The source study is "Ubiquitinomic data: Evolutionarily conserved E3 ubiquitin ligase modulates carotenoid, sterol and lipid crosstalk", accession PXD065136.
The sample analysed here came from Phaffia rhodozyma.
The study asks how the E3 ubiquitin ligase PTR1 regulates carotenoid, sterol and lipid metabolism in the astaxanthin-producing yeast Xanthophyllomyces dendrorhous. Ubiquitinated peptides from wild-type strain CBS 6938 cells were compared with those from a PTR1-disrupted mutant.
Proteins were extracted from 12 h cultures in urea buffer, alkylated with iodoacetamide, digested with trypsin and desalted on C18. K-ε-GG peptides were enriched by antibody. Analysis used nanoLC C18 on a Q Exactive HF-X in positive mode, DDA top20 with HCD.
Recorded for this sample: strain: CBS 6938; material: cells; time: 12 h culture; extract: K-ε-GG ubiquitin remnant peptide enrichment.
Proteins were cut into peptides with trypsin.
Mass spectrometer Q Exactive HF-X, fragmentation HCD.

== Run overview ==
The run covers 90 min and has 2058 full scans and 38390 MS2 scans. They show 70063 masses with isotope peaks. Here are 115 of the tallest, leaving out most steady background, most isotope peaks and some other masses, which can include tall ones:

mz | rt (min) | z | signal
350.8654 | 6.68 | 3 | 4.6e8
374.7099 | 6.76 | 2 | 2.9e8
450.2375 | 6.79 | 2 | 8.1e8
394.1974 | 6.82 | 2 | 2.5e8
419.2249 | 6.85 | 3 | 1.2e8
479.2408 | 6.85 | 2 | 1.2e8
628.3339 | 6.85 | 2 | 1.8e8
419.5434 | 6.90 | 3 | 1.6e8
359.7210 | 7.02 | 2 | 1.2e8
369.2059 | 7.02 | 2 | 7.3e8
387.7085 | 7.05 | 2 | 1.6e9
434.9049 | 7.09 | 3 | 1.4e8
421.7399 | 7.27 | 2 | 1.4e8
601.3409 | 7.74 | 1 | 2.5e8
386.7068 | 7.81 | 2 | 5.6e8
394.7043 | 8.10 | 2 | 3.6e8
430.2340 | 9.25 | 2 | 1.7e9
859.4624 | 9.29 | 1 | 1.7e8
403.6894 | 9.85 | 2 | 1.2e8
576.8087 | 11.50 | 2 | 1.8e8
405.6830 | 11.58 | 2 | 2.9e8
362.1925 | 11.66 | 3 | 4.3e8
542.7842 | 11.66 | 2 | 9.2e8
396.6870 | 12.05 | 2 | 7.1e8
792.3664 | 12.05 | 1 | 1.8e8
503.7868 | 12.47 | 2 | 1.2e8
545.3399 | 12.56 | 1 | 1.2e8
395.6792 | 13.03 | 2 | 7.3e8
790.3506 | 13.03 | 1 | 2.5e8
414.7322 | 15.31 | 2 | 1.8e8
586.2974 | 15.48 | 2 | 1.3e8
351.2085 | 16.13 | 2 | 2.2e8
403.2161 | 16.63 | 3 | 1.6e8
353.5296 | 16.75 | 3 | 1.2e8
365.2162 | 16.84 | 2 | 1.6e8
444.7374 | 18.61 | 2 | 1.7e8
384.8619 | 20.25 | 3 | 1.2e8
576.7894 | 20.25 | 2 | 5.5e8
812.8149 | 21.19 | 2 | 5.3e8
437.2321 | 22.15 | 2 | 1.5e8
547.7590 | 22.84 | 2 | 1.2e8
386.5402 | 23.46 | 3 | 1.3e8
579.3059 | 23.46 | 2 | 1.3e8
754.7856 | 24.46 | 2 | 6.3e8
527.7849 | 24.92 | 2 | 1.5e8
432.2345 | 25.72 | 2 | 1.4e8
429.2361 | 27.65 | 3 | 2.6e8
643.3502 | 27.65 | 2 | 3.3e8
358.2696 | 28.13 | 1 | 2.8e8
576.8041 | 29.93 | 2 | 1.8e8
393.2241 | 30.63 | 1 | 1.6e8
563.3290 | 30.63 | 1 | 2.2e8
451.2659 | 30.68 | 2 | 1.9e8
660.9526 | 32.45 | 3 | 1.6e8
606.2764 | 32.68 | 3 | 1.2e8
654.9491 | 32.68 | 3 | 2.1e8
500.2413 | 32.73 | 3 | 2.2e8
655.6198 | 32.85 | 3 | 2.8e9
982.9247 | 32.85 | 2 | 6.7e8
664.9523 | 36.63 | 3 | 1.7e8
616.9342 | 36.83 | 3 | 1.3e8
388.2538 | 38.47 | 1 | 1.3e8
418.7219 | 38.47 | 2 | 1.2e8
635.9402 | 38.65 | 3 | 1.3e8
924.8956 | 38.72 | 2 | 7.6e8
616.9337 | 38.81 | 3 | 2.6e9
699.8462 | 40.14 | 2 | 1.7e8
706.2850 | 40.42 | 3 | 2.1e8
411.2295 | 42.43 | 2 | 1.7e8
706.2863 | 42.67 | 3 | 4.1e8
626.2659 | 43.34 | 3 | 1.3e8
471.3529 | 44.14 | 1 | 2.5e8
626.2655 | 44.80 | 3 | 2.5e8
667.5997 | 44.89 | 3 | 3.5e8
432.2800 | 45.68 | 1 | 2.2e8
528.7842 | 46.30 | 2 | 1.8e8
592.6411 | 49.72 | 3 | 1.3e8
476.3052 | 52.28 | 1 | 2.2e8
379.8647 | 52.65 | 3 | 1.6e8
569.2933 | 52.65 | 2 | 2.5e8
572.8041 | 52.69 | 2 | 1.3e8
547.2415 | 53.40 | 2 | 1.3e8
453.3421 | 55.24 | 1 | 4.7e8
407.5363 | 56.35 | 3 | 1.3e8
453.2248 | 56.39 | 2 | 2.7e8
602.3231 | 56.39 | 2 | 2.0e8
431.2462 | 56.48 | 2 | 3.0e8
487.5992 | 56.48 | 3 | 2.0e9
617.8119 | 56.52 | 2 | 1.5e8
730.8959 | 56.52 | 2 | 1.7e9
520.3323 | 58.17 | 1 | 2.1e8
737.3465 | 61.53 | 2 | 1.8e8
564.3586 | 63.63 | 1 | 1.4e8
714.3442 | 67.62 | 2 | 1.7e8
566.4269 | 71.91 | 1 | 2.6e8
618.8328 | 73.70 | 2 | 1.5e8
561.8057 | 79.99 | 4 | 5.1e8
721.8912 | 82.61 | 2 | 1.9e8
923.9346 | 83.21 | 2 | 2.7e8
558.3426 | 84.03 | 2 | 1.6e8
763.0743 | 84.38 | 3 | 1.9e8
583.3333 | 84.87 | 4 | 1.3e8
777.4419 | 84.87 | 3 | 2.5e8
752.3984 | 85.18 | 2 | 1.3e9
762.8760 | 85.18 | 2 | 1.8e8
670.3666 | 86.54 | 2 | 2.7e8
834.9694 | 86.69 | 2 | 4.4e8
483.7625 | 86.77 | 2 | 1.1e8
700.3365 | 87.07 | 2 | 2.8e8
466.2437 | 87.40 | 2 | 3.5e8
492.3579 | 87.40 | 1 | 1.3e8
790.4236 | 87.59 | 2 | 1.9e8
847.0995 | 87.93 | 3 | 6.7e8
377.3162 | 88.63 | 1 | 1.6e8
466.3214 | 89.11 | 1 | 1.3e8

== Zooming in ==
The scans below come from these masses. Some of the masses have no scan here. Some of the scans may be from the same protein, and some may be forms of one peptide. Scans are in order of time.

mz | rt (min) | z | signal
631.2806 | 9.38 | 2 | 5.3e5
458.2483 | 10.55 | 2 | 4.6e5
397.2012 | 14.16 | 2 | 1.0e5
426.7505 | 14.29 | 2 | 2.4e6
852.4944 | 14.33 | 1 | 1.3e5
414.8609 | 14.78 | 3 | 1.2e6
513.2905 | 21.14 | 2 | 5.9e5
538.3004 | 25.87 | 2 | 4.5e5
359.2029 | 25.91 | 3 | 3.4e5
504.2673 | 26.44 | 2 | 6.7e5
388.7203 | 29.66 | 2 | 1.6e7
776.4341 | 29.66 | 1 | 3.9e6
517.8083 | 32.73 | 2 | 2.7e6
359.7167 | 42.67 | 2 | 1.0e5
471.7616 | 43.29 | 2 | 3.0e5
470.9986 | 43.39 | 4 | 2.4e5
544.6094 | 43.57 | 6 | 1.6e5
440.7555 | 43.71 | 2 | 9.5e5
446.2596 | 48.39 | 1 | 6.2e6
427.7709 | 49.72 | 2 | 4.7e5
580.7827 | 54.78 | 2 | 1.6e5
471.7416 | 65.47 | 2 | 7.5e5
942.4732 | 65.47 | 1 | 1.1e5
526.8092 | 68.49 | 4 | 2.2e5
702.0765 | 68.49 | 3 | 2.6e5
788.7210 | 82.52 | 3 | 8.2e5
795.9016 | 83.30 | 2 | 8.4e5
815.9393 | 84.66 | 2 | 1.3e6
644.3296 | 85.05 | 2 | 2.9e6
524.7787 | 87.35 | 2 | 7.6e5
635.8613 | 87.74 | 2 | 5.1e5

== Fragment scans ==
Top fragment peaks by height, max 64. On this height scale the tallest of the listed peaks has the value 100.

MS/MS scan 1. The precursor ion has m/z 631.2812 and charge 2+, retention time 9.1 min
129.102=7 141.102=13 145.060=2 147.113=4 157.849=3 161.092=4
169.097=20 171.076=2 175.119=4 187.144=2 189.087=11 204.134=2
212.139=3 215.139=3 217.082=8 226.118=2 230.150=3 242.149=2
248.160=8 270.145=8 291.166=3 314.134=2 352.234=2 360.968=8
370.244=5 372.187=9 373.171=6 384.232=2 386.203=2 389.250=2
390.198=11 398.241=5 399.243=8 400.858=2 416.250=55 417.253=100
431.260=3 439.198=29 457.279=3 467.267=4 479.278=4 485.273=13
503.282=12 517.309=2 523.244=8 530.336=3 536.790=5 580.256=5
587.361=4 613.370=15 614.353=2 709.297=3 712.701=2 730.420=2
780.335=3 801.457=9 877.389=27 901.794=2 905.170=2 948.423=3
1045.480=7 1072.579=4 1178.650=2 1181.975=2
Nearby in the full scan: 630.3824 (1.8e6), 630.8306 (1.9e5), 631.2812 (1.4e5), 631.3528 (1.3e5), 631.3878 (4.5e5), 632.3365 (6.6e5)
Assignment: SEPAPAESSDSGK
Confidence: 99%
From: Cytochrome b5 (A0A0F7SQR3, Phaffia rhodozyma)
What each peak is: 129.102 -> y1-H2O, 147.113 -> y1, 189.087 -> a2, 204.134 -> y2, 217.082 -> b2, 291.166 -> y3, 314.134 -> b3, 439.198 -> y9²⁺, 523.244 -> y11²⁺, 580.256 -> y6, 709.297 -> y7, 780.335 -> y8, 877.389 -> y9, 948.423 -> y10, 1045.480 -> y11

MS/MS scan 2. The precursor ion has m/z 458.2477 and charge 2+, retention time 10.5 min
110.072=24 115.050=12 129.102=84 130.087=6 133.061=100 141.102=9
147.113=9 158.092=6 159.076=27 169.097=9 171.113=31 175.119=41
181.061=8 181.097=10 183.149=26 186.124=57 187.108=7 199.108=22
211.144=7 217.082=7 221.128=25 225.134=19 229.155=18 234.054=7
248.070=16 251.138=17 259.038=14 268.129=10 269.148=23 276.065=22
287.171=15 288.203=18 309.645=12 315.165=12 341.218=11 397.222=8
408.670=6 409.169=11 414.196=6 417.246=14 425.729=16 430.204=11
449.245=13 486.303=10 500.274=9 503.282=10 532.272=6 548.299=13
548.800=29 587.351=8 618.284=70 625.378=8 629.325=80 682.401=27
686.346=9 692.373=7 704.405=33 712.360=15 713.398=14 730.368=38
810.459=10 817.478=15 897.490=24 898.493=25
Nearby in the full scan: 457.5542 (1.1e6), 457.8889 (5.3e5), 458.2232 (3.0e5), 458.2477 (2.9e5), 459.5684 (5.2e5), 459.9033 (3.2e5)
Assignment: GKTPDEIR
Confidence: 99%
From: E3 ubiquitin ligase complex SCF subunit (A0A0F7SP47, Phaffia rhodozyma)
What each peak is: 158.092 -> y1-NH3, 169.097 -> b2-NH3, 175.119 -> y1, 186.124 -> b2, 287.171 -> b3, 288.203 -> y2, 315.165 -> y5²⁺, 417.246 -> y3, 449.245 -> p-H2O²⁺, 532.272 -> y4, 629.325 -> y5, 712.360 -> y6-H2O, 730.368 -> y6

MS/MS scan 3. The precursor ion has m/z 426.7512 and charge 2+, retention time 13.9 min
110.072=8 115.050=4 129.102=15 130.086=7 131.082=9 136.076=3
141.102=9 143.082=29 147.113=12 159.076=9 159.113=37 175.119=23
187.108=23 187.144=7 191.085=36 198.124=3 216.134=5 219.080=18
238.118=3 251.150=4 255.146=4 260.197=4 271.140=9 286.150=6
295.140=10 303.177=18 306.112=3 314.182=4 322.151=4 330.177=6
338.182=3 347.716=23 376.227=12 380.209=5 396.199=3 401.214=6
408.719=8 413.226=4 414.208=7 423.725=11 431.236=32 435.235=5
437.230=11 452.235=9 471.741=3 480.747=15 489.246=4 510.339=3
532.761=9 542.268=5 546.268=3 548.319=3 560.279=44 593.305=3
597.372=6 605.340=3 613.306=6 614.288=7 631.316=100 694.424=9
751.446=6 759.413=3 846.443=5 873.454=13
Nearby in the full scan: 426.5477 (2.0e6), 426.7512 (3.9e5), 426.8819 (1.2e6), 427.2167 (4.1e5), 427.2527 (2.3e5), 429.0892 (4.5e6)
Assignment: TGPSHILK
Confidence: 99%
From: Pf11578 family protein (A0A0F7SY30, Phaffia rhodozyma)
What each peak is: 110.072 -> immonium H, 129.102 -> y1-H2O, 130.086 -> y1-NH3, 131.082 -> a2, 147.113 -> y1, 159.076 -> b2, 238.118 -> b3-H2O, 260.197 -> y2, 347.716 -> y6²⁺, 376.227 -> y7²⁺, 510.339 -> y4, 593.305 -> b6, 597.372 -> y5, 694.424 -> y6, 751.446 -> y7

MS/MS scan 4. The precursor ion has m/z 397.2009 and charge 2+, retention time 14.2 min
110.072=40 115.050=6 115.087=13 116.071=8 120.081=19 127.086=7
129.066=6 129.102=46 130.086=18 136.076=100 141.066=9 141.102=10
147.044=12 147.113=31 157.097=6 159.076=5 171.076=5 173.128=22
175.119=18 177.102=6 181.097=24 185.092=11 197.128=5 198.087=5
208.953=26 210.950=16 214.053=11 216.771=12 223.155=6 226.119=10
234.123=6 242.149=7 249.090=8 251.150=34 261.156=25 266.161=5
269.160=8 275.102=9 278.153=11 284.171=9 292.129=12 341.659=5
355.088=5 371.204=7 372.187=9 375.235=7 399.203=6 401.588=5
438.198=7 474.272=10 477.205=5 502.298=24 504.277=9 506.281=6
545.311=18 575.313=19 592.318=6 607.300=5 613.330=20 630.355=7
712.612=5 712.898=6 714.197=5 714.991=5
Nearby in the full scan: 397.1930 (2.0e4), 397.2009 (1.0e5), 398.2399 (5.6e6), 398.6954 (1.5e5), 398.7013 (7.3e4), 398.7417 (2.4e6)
Assignment: TM[Oxidation]APVMK
Confidence: 90%
From: Exopolyphosphatases and related proteins (A0A0F7SY43, Phaffia rhodozyma)
What each peak is: 129.102 -> y1-H2O, 130.086 -> y1-NH3, 147.113 -> y1, 185.092 -> b2-CH4SO, 249.090 -> b2, 278.153 -> y2, 292.129 -> a3, 474.272 -> y4, 545.311 -> y5

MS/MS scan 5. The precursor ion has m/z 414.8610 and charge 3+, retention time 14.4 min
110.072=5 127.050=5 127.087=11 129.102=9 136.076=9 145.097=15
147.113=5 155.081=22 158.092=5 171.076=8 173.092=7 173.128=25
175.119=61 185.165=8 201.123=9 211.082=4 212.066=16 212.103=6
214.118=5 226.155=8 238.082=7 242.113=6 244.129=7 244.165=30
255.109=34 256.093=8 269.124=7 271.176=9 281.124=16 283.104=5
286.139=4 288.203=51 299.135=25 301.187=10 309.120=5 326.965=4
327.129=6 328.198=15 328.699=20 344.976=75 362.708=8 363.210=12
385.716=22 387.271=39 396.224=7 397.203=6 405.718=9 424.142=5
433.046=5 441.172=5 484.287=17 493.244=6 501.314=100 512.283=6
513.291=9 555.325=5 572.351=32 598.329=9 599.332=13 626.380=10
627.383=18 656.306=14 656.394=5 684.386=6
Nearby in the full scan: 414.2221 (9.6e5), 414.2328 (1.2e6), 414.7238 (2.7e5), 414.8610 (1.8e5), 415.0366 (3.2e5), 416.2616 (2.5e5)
Assignment: VLEYC[Carbamidomethyl]EHHR
Confidence: 45%
From: E3 ubiquitin ligase complex SCF subunit (A0A0F7SP47, Phaffia rhodozyma), if the peptide is right
What each peak is: 110.072 -> immonium H, 136.076 -> immonium Y, 158.092 -> y1-NH3, 175.119 -> y1, 185.165 -> a2

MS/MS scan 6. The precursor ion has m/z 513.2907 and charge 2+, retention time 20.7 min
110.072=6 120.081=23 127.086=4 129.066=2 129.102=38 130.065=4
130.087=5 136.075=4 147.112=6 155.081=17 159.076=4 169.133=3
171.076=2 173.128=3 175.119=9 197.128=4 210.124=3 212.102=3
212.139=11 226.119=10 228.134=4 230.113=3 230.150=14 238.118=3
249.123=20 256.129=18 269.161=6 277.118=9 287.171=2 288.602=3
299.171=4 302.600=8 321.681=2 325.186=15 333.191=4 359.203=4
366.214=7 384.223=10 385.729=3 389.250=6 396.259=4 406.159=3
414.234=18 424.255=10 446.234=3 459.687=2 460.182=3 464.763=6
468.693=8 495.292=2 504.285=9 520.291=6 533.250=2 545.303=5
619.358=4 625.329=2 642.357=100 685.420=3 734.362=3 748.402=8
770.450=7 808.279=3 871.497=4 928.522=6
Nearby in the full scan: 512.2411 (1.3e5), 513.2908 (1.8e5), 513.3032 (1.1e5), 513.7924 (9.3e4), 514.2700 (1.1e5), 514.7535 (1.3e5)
Assignment: PGTKPVSPSR
Confidence: 99%
From: Cytochrome b5 (A0A0F7SQR3, Phaffia rhodozyma)
What each peak is: 127.086 -> a2, 155.081 -> b2, 159.076 -> int GT, 169.133 -> int PV-CO, 175.119 -> y1, 197.128 -> int PV, 212.139 -> int TK-H2O, 228.134 -> a3, 230.150 -> int TK, 238.118 -> b3-H2O, 256.129 -> b3, 269.161 -> int GTK-H2O, 287.171 -> int GTK, 321.681 -> y6²⁺, 325.186 -> b7-H2O²⁺, 359.203 -> y3, 366.214 -> b4-H2O, 384.223 -> b4, 385.729 -> y7²⁺, 446.234 -> y4, 464.763 -> y9²⁺, 504.285 -> p-H2O²⁺, 545.303 -> y5, 625.329 -> y6-NH3, 642.357 -> y6, 770.450 -> y7, 871.497 -> y8, 928.522 -> y9

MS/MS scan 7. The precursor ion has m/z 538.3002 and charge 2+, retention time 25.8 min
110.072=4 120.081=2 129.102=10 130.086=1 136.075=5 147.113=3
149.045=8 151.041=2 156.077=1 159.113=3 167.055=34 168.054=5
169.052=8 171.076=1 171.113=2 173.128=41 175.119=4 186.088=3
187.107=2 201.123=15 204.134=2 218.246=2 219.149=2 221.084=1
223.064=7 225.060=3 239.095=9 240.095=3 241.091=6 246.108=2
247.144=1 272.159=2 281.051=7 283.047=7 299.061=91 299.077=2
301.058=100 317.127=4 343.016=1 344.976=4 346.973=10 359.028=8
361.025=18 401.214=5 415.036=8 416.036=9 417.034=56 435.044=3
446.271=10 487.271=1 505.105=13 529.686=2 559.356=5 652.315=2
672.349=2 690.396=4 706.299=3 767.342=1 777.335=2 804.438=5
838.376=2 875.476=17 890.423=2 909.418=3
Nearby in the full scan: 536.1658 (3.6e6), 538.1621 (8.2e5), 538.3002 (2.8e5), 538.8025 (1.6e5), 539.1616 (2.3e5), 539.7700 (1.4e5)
Assignment: TVANMIK[GG]GK
Confidence: 99%
From: E3 ubiquitin ligase complex SCF subunit (A0A0F7SP47, Phaffia rhodozyma)
What each peak is: 129.102 -> y1-H2O, 130.086 -> y1-NH3, 147.113 -> y1, 173.128 -> a2, 187.107 -> y2-NH3, 201.123 -> b2, 204.134 -> y2, 272.159 -> b3, 446.271 -> y3, 559.356 -> y4, 690.396 -> y5, 804.438 -> y6, 875.476 -> y7

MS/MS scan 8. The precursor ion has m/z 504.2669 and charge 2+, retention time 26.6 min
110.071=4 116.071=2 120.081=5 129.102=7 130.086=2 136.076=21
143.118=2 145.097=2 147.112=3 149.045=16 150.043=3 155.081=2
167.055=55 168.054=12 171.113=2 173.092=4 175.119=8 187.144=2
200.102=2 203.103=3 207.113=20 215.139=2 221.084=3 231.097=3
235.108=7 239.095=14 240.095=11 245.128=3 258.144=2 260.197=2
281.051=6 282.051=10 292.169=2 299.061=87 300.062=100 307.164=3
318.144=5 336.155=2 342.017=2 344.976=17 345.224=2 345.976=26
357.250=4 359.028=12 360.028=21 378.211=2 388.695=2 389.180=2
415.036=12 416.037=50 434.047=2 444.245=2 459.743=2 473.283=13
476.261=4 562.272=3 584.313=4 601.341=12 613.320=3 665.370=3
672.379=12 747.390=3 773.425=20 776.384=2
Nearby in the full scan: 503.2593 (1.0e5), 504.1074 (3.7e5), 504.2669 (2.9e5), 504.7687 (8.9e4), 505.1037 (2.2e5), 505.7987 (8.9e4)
Assignment: AYTAQGAGLR
Confidence: 99%
From: 6,7-dimethyl-8-ribityllumazine synthase (A0A0F7SP06, Phaffia rhodozyma)
What each peak is: 136.076 -> immonium Y, 175.119 -> y1, 207.113 -> a2, 235.108 -> b2, 318.144 -> b3-H2O, 336.155 -> b3, 345.224 -> y3, 378.211 -> y8-H2O²⁺, 389.180 -> b4-H2O, 459.743 -> y9-H2O²⁺, 473.283 -> y5, 584.313 -> y6-NH3, 601.341 -> y6, 672.379 -> y7, 773.425 -> y8

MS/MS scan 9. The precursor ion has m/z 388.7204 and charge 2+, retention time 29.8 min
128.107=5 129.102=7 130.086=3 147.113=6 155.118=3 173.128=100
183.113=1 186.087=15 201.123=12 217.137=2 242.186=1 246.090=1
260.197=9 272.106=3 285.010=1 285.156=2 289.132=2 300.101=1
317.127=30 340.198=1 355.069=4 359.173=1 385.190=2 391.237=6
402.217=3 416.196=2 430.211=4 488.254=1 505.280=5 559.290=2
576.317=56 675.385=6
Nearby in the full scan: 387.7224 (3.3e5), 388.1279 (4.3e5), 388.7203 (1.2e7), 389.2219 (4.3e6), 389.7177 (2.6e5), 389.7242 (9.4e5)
Relative to scan 7, this peptide measures about 299.16 Da lighter. The peaks in common include that scan's b2 and y1. Moved by the same mass: scan 7's y4 to 260.197 (y2 here), y5 to 391.237 (y3 here), y6 to 505.280 (y4 here), y7 to 576.317 (y5 here).
Assignment: TVANMIK
Confidence: 99%
From: E3 ubiquitin ligase complex SCF subunit (A0A0F7SP47, Phaffia rhodozyma)
What each peak is: 129.102 -> y1-H2O, 130.086 -> y1-NH3, 147.113 -> y1, 173.128 -> a2, 183.113 -> b2-H2O, 186.087 -> int AN, 201.123 -> b2, 242.186 -> y2-H2O, 246.090 -> int NM, 260.197 -> y2, 285.156 -> int VAN, 317.127 -> int ANM, 359.173 -> int NMI, 391.237 -> y3, 416.196 -> int VANM, 430.211 -> int ANMI, 488.254 -> y4-NH3, 505.280 -> y4, 559.290 -> y5-NH3, 576.317 -> y5, 675.385 -> y6

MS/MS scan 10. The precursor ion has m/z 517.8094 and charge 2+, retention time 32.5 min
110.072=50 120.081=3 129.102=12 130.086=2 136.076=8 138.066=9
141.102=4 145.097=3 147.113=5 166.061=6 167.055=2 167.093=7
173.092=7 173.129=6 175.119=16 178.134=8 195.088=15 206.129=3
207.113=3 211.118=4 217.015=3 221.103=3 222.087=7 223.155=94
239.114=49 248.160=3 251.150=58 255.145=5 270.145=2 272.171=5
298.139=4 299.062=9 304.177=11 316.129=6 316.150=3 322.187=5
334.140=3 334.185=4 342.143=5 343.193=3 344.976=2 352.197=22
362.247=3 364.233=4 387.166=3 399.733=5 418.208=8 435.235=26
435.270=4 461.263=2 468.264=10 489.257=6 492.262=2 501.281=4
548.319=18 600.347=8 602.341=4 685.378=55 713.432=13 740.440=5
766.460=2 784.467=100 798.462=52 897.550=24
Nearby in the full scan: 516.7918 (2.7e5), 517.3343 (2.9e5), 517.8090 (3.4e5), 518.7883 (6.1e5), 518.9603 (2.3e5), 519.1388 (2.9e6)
Assignment: HIALVQTPR
Confidence: 99%
From: Exopolyphosphatases and related proteins (A0A0F7SY43, Phaffia rhodozyma)
What each peak is: 110.072 -> immonium H, 175.119 -> y1, 223.155 -> a2, 251.150 -> b2, 255.145 -> y2-NH3, 272.171 -> y2, 304.177 -> b3-H2O, 322.187 -> b3, 435.270 -> b4, 501.281 -> y4, 600.347 -> y5, 713.432 -> y6, 766.460 -> y7-H2O, 784.467 -> y7, 897.550 -> y8
Further peaks fit a co-eluting peptide: THLHIPYR, charge 2, m/z 518.79; its peaks: 239.114 -> b2, 352.197 -> b3, 435.235 -> y3, 489.257 -> b4, 548.319 -> y4, 602.341 -> b5, 685.378 -> y5, 798.462 -> y6

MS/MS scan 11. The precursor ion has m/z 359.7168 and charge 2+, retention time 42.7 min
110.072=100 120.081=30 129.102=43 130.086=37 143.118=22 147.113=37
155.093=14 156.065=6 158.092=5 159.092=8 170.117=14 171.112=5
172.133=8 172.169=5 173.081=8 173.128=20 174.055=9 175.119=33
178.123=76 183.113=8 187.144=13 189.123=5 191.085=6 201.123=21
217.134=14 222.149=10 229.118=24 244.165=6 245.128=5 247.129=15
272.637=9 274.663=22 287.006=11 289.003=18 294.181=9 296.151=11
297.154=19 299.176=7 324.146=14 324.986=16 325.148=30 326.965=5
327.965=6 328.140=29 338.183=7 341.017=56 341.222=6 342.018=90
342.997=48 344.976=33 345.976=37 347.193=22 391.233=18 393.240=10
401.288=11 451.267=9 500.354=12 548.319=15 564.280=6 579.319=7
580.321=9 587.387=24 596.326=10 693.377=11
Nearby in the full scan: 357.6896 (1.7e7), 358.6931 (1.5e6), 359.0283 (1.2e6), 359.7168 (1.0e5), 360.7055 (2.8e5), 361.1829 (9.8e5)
Assignment: unknown

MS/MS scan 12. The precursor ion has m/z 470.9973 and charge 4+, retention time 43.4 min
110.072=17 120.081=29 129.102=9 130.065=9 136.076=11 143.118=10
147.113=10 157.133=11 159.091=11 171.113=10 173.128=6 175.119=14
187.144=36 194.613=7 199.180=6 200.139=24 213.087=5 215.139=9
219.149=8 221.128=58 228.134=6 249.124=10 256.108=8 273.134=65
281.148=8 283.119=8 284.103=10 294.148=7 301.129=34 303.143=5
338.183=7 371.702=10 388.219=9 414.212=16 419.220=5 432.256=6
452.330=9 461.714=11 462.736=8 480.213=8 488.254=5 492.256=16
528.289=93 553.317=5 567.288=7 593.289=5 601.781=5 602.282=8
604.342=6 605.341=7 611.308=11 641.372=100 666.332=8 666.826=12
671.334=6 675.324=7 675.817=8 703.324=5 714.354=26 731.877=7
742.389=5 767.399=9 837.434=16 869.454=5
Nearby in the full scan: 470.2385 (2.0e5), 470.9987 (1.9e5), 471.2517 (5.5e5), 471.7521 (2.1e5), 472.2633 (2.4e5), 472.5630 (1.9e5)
Assignment: TFVALQTNHHQTASLGR
Confidence: 99%
From: Histone-lysine N-methyltransferase, H3 lysine-36 specific (A0A0F7ST83, Phaffia rhodozyma)
What each peak is: 110.072 -> immonium H, 120.081 -> immonium F, 175.119 -> y1, 221.128 -> a2, 249.124 -> b2, 432.256 -> y4, 488.254 -> y13³⁺, 604.342 -> y6, 611.308 -> y11²⁺, 666.332 -> y12-H2O²⁺, 666.826 -> y12-NH3²⁺, 731.877 -> y13²⁺, 767.399 -> y14²⁺, 869.454 -> y8

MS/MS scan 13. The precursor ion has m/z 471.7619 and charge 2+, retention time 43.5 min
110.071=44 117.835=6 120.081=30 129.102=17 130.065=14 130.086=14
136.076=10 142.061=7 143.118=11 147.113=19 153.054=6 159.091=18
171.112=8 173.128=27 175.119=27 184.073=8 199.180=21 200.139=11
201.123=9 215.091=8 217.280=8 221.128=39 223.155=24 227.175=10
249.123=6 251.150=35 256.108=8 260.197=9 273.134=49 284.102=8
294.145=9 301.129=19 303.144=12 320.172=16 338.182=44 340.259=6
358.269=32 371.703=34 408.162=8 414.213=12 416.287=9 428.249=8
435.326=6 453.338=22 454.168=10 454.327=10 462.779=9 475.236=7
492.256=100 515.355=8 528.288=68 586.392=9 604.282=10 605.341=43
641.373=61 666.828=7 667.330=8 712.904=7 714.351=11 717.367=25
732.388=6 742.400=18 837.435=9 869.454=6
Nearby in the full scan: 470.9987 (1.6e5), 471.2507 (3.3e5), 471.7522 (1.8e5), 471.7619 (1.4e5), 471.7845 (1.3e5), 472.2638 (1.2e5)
Assignment: SIHLPYGR
Confidence: 99%
From: Uncharacterized protein (A0A0F7SXD9, Phaffia rhodozyma)
What each peak is: 110.071 -> immonium H, 136.076 -> immonium Y, 173.128 -> a2, 175.119 -> y1, 201.123 -> b2, 320.172 -> b3-H2O, 338.182 -> b3, 371.703 -> y6²⁺, 428.249 -> y7²⁺, 492.256 -> y4, 605.341 -> y5, 742.400 -> y6

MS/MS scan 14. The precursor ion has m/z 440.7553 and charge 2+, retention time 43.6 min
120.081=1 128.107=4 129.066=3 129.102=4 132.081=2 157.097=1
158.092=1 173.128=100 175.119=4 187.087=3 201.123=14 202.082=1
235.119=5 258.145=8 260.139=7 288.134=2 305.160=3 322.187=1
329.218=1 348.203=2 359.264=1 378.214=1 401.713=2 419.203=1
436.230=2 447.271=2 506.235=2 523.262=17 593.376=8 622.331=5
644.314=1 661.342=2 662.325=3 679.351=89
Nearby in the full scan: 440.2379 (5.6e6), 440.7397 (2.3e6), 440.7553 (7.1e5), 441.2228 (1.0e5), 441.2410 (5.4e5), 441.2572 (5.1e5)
Assignment: TWPHLVK
Confidence: 75%
From: 1-phosphatidylinositol 4-kinase (A0A0F7SEV0, Phaffia rhodozyma), if the peptide is right
What each peak is: 129.102 -> y1-H2O, 260.139 -> a2, 288.134 -> b2, 359.264 -> y3, 593.376 -> y5
Further peaks fit a co-eluting peptide: SIGVSNFR, charge 2, m/z 440.24; its peaks: 175.119 -> y1, 201.123 -> b2, 258.145 -> b3, 322.187 -> y2, 436.230 -> y3, 523.262 -> y4, 622.331 -> y5, 679.351 -> y6

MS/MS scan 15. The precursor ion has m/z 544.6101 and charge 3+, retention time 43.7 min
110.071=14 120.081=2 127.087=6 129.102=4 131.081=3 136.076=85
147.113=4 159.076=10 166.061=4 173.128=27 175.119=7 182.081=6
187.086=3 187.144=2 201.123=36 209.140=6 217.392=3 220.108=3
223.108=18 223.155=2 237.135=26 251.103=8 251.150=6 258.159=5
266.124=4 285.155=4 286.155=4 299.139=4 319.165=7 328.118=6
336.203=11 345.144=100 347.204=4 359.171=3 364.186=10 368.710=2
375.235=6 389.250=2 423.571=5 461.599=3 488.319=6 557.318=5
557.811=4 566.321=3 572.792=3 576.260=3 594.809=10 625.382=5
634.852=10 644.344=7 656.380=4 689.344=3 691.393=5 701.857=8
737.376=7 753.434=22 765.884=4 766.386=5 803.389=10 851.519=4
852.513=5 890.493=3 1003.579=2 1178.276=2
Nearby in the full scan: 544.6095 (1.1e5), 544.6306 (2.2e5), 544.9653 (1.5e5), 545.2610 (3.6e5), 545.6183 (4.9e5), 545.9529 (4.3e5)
Assignment: TGADVTPFQRPDATR
Confidence: 95%
From: Histone-lysine N-methyltransferase, H3 lysine-36 specific (A0A0F7ST83, Phaffia rhodozyma)
What each peak is: 120.081 -> immonium F, 131.081 -> a2, 159.076 -> b2, 175.119 -> y1, 223.108 -> y4-NH3²⁺, 258.159 -> y2-H2O, 345.144 -> b4, 347.204 -> y3, 594.809 -> y10²⁺, 644.344 -> y11²⁺, 701.857 -> y12²⁺, 737.376 -> y13²⁺, 765.884 -> y14²⁺, 766.386 -> y14²⁺ M+1
Further peaks fit a co-eluting peptide: SYLHQLHQHILSR, charge 3, m/z 544.63; its peaks: 251.103 -> b2, 364.186 -> b3, 375.235 -> y3, 488.319 -> y4, 625.382 -> y5, 753.434 -> y6, 890.493 -> y7, 1003.579 -> y8

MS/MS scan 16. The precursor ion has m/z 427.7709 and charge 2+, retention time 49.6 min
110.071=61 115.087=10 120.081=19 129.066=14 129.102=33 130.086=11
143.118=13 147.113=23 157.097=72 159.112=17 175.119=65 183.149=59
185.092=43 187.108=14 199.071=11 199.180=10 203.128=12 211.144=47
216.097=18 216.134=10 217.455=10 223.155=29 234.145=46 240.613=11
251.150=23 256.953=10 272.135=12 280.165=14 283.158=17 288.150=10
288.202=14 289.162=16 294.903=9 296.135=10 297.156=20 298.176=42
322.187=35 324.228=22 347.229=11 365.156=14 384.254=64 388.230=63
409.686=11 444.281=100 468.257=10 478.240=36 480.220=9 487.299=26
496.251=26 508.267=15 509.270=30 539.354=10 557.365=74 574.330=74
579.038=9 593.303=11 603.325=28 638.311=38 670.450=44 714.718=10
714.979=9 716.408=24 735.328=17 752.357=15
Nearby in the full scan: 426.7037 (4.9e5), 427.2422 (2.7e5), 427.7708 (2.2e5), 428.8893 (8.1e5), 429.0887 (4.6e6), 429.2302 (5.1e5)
Assignment: SPILPISK
Confidence: 99%
From: Exopolyphosphatases and related proteins (A0A0F7SY43, Phaffia rhodozyma)
What each peak is: 129.102 -> y1-H2O, 130.086 -> y1-NH3, 147.113 -> y1, 157.097 -> a2, 185.092 -> b2, 216.134 -> y2-H2O, 234.145 -> y2, 280.165 -> b3-H2O, 298.176 -> b3, 324.228 -> int PIL, 347.229 -> y3, 384.254 -> y7²⁺, 444.281 -> y4, 539.354 -> y5-H2O, 557.365 -> y5, 670.450 -> y6

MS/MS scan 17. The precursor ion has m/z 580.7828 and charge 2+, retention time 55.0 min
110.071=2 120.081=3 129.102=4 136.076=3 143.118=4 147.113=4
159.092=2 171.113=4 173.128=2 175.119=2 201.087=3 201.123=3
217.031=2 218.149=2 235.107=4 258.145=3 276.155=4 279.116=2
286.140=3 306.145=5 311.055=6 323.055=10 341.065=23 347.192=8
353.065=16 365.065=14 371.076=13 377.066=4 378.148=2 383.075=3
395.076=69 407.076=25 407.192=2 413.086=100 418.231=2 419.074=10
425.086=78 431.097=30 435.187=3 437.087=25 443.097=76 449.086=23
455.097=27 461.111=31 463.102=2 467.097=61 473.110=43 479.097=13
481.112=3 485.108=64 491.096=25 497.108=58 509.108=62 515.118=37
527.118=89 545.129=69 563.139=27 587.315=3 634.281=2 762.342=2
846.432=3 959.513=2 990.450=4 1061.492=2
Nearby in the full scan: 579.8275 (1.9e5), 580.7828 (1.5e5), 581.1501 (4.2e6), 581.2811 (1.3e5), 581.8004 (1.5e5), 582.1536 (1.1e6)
Assignment: VADIQDWDAK
Confidence: 90%
From: E3 ubiquitin ligase complex SCF subunit (A0A0F7SP47, Phaffia rhodozyma)
What each peak is: 129.102 -> y1-H2O, 143.118 -> a2, 147.113 -> y1, 159.092 -> immonium W, 171.113 -> b2, 201.123 -> y2-NH3, 218.149 -> y2, 258.145 -> a3, 286.140 -> b3, 634.281 -> y5, 762.342 -> y6, 990.450 -> y8, 1061.492 -> y9

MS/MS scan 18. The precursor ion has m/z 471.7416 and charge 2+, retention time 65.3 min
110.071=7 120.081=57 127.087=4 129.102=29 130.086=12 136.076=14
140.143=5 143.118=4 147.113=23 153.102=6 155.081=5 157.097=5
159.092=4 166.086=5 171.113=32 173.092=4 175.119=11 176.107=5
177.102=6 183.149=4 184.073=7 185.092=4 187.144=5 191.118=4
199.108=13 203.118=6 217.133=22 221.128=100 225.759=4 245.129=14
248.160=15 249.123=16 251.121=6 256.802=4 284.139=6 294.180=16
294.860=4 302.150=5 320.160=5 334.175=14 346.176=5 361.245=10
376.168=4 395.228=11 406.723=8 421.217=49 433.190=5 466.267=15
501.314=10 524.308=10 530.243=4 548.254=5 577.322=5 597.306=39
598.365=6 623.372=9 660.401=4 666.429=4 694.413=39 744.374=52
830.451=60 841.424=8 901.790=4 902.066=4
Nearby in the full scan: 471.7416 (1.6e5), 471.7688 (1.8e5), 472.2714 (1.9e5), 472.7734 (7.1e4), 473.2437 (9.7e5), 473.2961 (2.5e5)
Assignment: TPFMATFK
Confidence: 99%
From: 1-phosphatidylinositol 4-kinase (A0A0F7SEV0, Phaffia rhodozyma)
What each peak is: 120.081 -> immonium F, 129.102 -> y1-H2O, 130.086 -> y1-NH3, 147.113 -> y1, 171.113 -> a2, 199.108 -> b2, 294.180 -> y2, 346.176 -> b3, 376.168 -> int PFM, 395.228 -> y3, 421.217 -> y7²⁺, 466.267 -> y4, 530.243 -> b5-H2O, 548.254 -> b5, 597.306 -> y5, 744.374 -> y6, 841.424 -> y7
Further peaks fit a co-eluting peptide: TFAVYLTK, charge 2, m/z 471.77; its peaks: 248.160 -> y2, 249.123 -> b2, 320.160 -> b3, 361.245 -> y3, 524.308 -> y4, 623.372 -> y5, 694.413 -> y6

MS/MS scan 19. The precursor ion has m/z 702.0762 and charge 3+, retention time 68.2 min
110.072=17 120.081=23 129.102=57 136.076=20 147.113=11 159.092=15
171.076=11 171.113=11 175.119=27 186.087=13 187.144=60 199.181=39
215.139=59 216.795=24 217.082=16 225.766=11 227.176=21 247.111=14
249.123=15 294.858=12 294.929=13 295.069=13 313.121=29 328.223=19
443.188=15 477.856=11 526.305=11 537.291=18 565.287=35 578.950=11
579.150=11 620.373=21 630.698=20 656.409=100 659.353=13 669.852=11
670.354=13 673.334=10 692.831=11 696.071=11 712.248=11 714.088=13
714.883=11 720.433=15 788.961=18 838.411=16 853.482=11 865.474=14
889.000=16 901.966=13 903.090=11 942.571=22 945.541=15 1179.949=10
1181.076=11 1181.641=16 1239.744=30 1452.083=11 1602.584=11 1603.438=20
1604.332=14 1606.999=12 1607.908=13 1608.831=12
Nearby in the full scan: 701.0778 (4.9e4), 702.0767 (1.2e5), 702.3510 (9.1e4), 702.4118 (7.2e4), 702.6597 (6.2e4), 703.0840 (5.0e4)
Assignment: TLLAEHSLPTVGTKPVITAR
Confidence: 90%
From: Postreplication repair E3 ubiquitin-protein ligase RAD18 (A0A0F7SVC6, Phaffia rhodozyma)
What each peak is: 110.072 -> immonium H, 175.119 -> y1, 187.144 -> a2, 215.139 -> b2, 328.223 -> b3, 620.373 -> y12²⁺, 630.698 -> y18³⁺, 656.409 -> y6, 696.071 -> p-H2O³⁺, 720.433 -> y14²⁺, 788.961 -> y15²⁺, 853.482 -> y16²⁺, 865.474 -> b8, 889.000 -> y17²⁺, 942.571 -> y9, 945.541 -> y18²⁺, 1239.744 -> y12

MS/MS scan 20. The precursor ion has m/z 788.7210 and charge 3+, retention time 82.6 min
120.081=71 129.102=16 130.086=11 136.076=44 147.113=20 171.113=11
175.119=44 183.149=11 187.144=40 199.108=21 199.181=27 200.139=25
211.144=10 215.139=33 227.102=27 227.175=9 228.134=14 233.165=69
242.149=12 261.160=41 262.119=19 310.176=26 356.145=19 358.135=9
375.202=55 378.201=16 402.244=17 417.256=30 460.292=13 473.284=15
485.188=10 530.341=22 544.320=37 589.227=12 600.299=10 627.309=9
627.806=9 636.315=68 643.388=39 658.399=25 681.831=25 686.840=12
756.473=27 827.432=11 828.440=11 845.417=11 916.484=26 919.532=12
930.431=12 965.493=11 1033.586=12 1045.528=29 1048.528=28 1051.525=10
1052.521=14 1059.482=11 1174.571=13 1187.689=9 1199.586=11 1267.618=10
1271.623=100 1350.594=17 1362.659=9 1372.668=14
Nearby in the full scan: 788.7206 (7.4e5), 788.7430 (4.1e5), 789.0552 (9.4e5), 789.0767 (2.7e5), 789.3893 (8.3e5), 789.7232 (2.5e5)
Assignment: LFNIQNDFTPEEEEQIK[GG]R
Confidence: 99%
From: E3 ubiquitin ligase complex SCF subunit (A0A0F7SP47, Phaffia rhodozyma)
What each peak is: 120.081 -> immonium F, 171.113 -> int TP-CO, 175.119 -> y1, 199.108 -> int TP, 200.139 -> int NI-CO, 227.102 -> int PE, 228.134 -> int NI, 233.165 -> a2, 242.149 -> int IQ, 261.160 -> b2, 262.119 -> int FN, 356.145 -> int PEE, 358.135 -> int QND, 375.202 -> b3, 417.256 -> y2, 485.188 -> int PEEE, 530.341 -> y3, 627.309 -> y9-H2O²⁺, 627.806 -> y9-NH3²⁺, 636.315 -> y9²⁺, 658.399 -> y4, 686.840 -> y10²⁺, 845.417 -> b7, 916.484 -> y6, 930.431 -> y14-NH3²⁺, 1045.528 -> y7, 1174.571 -> y8, 1271.623 -> y9, 1372.668 -> y10

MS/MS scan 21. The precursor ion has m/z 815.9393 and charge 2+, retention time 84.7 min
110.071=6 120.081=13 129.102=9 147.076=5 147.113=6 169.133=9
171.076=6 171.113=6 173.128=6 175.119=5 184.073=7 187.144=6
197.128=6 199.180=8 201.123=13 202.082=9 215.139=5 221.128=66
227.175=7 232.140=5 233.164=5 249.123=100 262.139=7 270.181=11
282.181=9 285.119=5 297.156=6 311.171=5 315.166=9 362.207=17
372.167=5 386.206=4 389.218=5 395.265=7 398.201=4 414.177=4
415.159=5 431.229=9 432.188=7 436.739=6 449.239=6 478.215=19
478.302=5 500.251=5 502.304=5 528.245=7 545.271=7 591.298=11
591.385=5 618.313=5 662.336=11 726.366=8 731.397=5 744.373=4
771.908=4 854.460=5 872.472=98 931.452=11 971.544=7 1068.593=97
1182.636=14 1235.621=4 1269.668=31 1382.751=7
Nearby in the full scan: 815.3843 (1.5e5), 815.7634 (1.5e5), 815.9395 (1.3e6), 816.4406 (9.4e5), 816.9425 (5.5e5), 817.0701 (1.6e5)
Assignment: TFISNPVPLALSEDK
Confidence: 99%
From: Histone-lysine N-methyltransferase, H3 lysine-36 specific (A0A0F7ST83, Phaffia rhodozyma)
What each peak is: 120.081 -> immonium F, 129.102 -> y1-H2O, 147.113 -> y1, 169.133 -> int PV-CO, 173.128 -> int IS-CO, 184.073 -> int SN-H2O, 197.128 -> int PV, 201.123 -> int IS, 202.082 -> int SN, 221.128 -> a2, 249.123 -> b2, 262.139 -> y2, 282.181 -> int PLA, 297.156 -> int ISN-H2O, 311.171 -> int NPV, 315.166 -> int ISN, 362.207 -> b3, 395.265 -> int PLAL, 398.201 -> int SNPV, 431.229 -> b4-H2O, 436.739 -> y8²⁺, 449.239 -> b4, 478.215 -> y4, 478.302 -> int PVPLA, 545.271 -> b5-H2O, 591.298 -> y5, 591.385 -> int PVPLAL, 662.336 -> y6, 854.460 -> y8-H2O, 872.472 -> y8, 971.544 -> y9, 1068.593 -> y10, 1182.636 -> y11, 1269.668 -> y12, 1382.751 -> y13

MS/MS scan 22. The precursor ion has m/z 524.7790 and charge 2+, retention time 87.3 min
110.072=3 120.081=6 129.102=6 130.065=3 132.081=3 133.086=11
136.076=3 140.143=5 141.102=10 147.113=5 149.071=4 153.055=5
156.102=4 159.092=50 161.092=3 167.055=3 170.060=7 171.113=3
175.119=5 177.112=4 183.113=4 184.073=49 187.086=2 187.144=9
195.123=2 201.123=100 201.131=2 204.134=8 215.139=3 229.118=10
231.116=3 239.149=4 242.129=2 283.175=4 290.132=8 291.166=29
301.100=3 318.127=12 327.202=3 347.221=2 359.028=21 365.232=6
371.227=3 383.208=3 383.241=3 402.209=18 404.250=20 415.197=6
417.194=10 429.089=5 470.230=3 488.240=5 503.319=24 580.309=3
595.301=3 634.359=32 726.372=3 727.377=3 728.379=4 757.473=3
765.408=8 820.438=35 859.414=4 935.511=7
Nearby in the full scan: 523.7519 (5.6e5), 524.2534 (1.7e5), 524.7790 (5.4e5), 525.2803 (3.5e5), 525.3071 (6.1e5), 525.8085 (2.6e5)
Assignment: DIWMVISGK
Confidence: 99%
From: Cytochrome b5 (A0A0F7SQR3, Phaffia rhodozyma)
What each peak is: 129.102 -> y1-H2O, 147.113 -> y1, 159.092 -> immonium W, 201.123 -> a2, 204.134 -> y2, 229.118 -> b2, 231.116 -> int MV, 290.132 -> int WM-CO, 291.166 -> y3, 318.127 -> int WM, 402.209 -> y7-NH3²⁺, 404.250 -> y4, 415.197 -> b3, 417.194 -> int WMV, 503.319 -> y5, 634.359 -> y6, 820.438 -> y7

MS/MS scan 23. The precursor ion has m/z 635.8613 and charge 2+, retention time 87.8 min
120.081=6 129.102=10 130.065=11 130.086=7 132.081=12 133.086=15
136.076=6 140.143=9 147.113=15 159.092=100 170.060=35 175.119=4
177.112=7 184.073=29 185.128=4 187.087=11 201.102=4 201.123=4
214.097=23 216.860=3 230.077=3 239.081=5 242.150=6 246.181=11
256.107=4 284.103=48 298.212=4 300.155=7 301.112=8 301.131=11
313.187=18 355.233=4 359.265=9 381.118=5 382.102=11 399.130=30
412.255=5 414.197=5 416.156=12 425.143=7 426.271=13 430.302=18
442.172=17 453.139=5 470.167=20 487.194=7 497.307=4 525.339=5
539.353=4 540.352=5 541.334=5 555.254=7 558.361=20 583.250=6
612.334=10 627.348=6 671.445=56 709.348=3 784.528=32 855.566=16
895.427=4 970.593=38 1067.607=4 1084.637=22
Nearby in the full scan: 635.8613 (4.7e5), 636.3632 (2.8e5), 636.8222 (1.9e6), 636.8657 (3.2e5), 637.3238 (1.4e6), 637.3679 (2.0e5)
Assignment: WNDAIIQALVK
Confidence: 99%
From: 6,7-dimethyl-8-ribityllumazine synthase (A0A0F7SP06, Phaffia rhodozyma)
What each peak is: 129.102 -> y1-H2O, 130.086 -> y1-NH3, 147.113 -> y1, 159.092 -> immonium W, 185.128 -> int AI, 230.077 -> int ND, 242.150 -> int IQ, 246.181 -> y2, 284.103 -> b2-NH3, 298.212 -> int AII, 300.155 -> int DAI, 301.112 -> int NDA, 301.131 -> b2, 313.187 -> int IQA, 355.233 -> int IIQ, 359.265 -> y3, 399.130 -> b3-NH3, 412.255 -> int QALV, 414.197 -> int NDAI, 416.156 -> b3, 426.271 -> int AIIQ, 430.302 -> y4, 470.167 -> b4-NH3, 487.194 -> b4, 541.334 -> y5-NH3, 558.361 -> y5, 583.250 -> b5-NH3, 627.348 -> p-NH3²⁺, 671.445 -> y6, 784.528 -> y7, 855.566 -> y8, 895.427 -> b8-NH3, 970.593 -> y9, 1067.607 -> y10-NH3, 1084.637 -> y10

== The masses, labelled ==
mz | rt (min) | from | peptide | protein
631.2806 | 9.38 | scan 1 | SEPAPAESSDSGK | Cytochrome b5 (A0A0F7SQR3)
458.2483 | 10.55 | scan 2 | GKTPDEIR | E3 ubiquitin ligase complex SCF subunit (A0A0F7SP47)
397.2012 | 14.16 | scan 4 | TM[Oxidation]APVMK | Exopolyphosphatases and related proteins (A0A0F7SY43)
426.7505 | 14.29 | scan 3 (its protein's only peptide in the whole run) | TGPSHILK | Pf11578 family protein (A0A0F7SY30) (rests on one peptide)
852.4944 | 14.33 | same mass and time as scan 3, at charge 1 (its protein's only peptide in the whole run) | TGPSHILK | Pf11578 family protein (A0A0F7SY30) (rests on one peptide)
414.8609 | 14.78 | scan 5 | VLEYC[Carbamidomethyl]EHHR (only a guess) | E3 ubiquitin ligase complex SCF subunit (A0A0F7SP47), if the peptide is right
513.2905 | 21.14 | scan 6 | PGTKPVSPSR | Cytochrome b5 (A0A0F7SQR3)
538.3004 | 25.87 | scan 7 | TVANMIK[GG]GK | E3 ubiquitin ligase complex SCF subunit (A0A0F7SP47)
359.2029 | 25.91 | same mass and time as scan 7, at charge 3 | TVANMIK[GG]GK | E3 ubiquitin ligase complex SCF subunit (A0A0F7SP47)
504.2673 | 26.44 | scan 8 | AYTAQGAGLR | 6,7-dimethyl-8-ribityllumazine synthase (A0A0F7SP06)
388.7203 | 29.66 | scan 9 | TVANMIK | E3 ubiquitin ligase complex SCF subunit (A0A0F7SP47)
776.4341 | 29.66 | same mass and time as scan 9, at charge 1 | TVANMIK | E3 ubiquitin ligase complex SCF subunit (A0A0F7SP47)
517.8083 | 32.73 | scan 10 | HIALVQTPR | Exopolyphosphatases and related proteins (A0A0F7SY43)
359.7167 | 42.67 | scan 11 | unlabelled | -
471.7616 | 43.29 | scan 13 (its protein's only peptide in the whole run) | SIHLPYGR | Uncharacterized protein (A0A0F7SXD9) (rests on one peptide)
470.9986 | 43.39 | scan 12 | TFVALQTNHHQTASLGR | Histone-lysine N-methyltransferase, H3 lysine-36 specific (A0A0F7ST83)
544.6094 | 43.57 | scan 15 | TGADVTPFQRPDATR | Histone-lysine N-methyltransferase, H3 lysine-36 specific (A0A0F7ST83)
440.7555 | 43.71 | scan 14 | TWPHLVK (uncertain) | 1-phosphatidylinositol 4-kinase (A0A0F7SEV0), if the peptide is right
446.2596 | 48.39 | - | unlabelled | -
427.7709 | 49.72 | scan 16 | SPILPISK | Exopolyphosphatases and related proteins (A0A0F7SY43)
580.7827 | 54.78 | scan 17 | VADIQDWDAK | E3 ubiquitin ligase complex SCF subunit (A0A0F7SP47)
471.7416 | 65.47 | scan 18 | TPFMATFK | 1-phosphatidylinositol 4-kinase (A0A0F7SEV0)
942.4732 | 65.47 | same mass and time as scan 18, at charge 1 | TPFMATFK | 1-phosphatidylinositol 4-kinase (A0A0F7SEV0)
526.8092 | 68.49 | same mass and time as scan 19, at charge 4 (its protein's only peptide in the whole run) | TLLAEHSLPTVGTKPVITAR | Postreplication repair E3 ubiquitin-protein ligase RAD18 (A0A0F7SVC6) (rests on one peptide)
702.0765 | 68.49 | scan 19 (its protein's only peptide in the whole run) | TLLAEHSLPTVGTKPVITAR | Postreplication repair E3 ubiquitin-protein ligase RAD18 (A0A0F7SVC6) (rests on one peptide)
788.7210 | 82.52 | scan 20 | LFNIQNDFTPEEEEQIK[GG]R | E3 ubiquitin ligase complex SCF subunit (A0A0F7SP47)
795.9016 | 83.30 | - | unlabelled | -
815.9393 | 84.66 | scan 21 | TFISNPVPLALSEDK | Histone-lysine N-methyltransferase, H3 lysine-36 specific (A0A0F7ST83)
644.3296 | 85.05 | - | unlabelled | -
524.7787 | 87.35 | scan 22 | DIWMVISGK | Cytochrome b5 (A0A0F7SQR3)
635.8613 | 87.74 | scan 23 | WNDAIIQALVK | 6,7-dimethyl-8-ribityllumazine synthase (A0A0F7SP06)

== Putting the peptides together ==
- Scans 1, 6 and 22: 3 peptides of Cytochrome b5 (A0A0F7SQR3, Phaffia rhodozyma). These scans cover residues 14-26, 40-48 and 113-122 of its 747 residues.
- Scans 2, 7, 9, 17 and 20: 5 peptides of E3 ubiquitin ligase complex SCF subunit (A0A0F7SP47, Phaffia rhodozyma). These scans cover residues 91-100, 131-145 and 147-164 of its 172 residues. Scan 5 may belong here too.
- Scans 4, 10 and 16: 3 peptides of Exopolyphosphatases and related proteins (A0A0F7SY43, Phaffia rhodozyma). These scans cover residues 199-207, 455-462 and 608-614 of its 621 residues.
- Scans 8 and 23: 2 peptides of 6,7-dimethyl-8-ribityllumazine synthase (A0A0F7SP06, Phaffia rhodozyma). These scans cover residues 11-20 and 28-38 of its 214 residues.
- Scans 12, 15 and 21: 3 peptides of Histone-lysine N-methyltransferase, H3 lysine-36 specific (A0A0F7ST83, Phaffia rhodozyma). These scans cover residues 178-194, 613-627 and 786-800 of its 990 residues.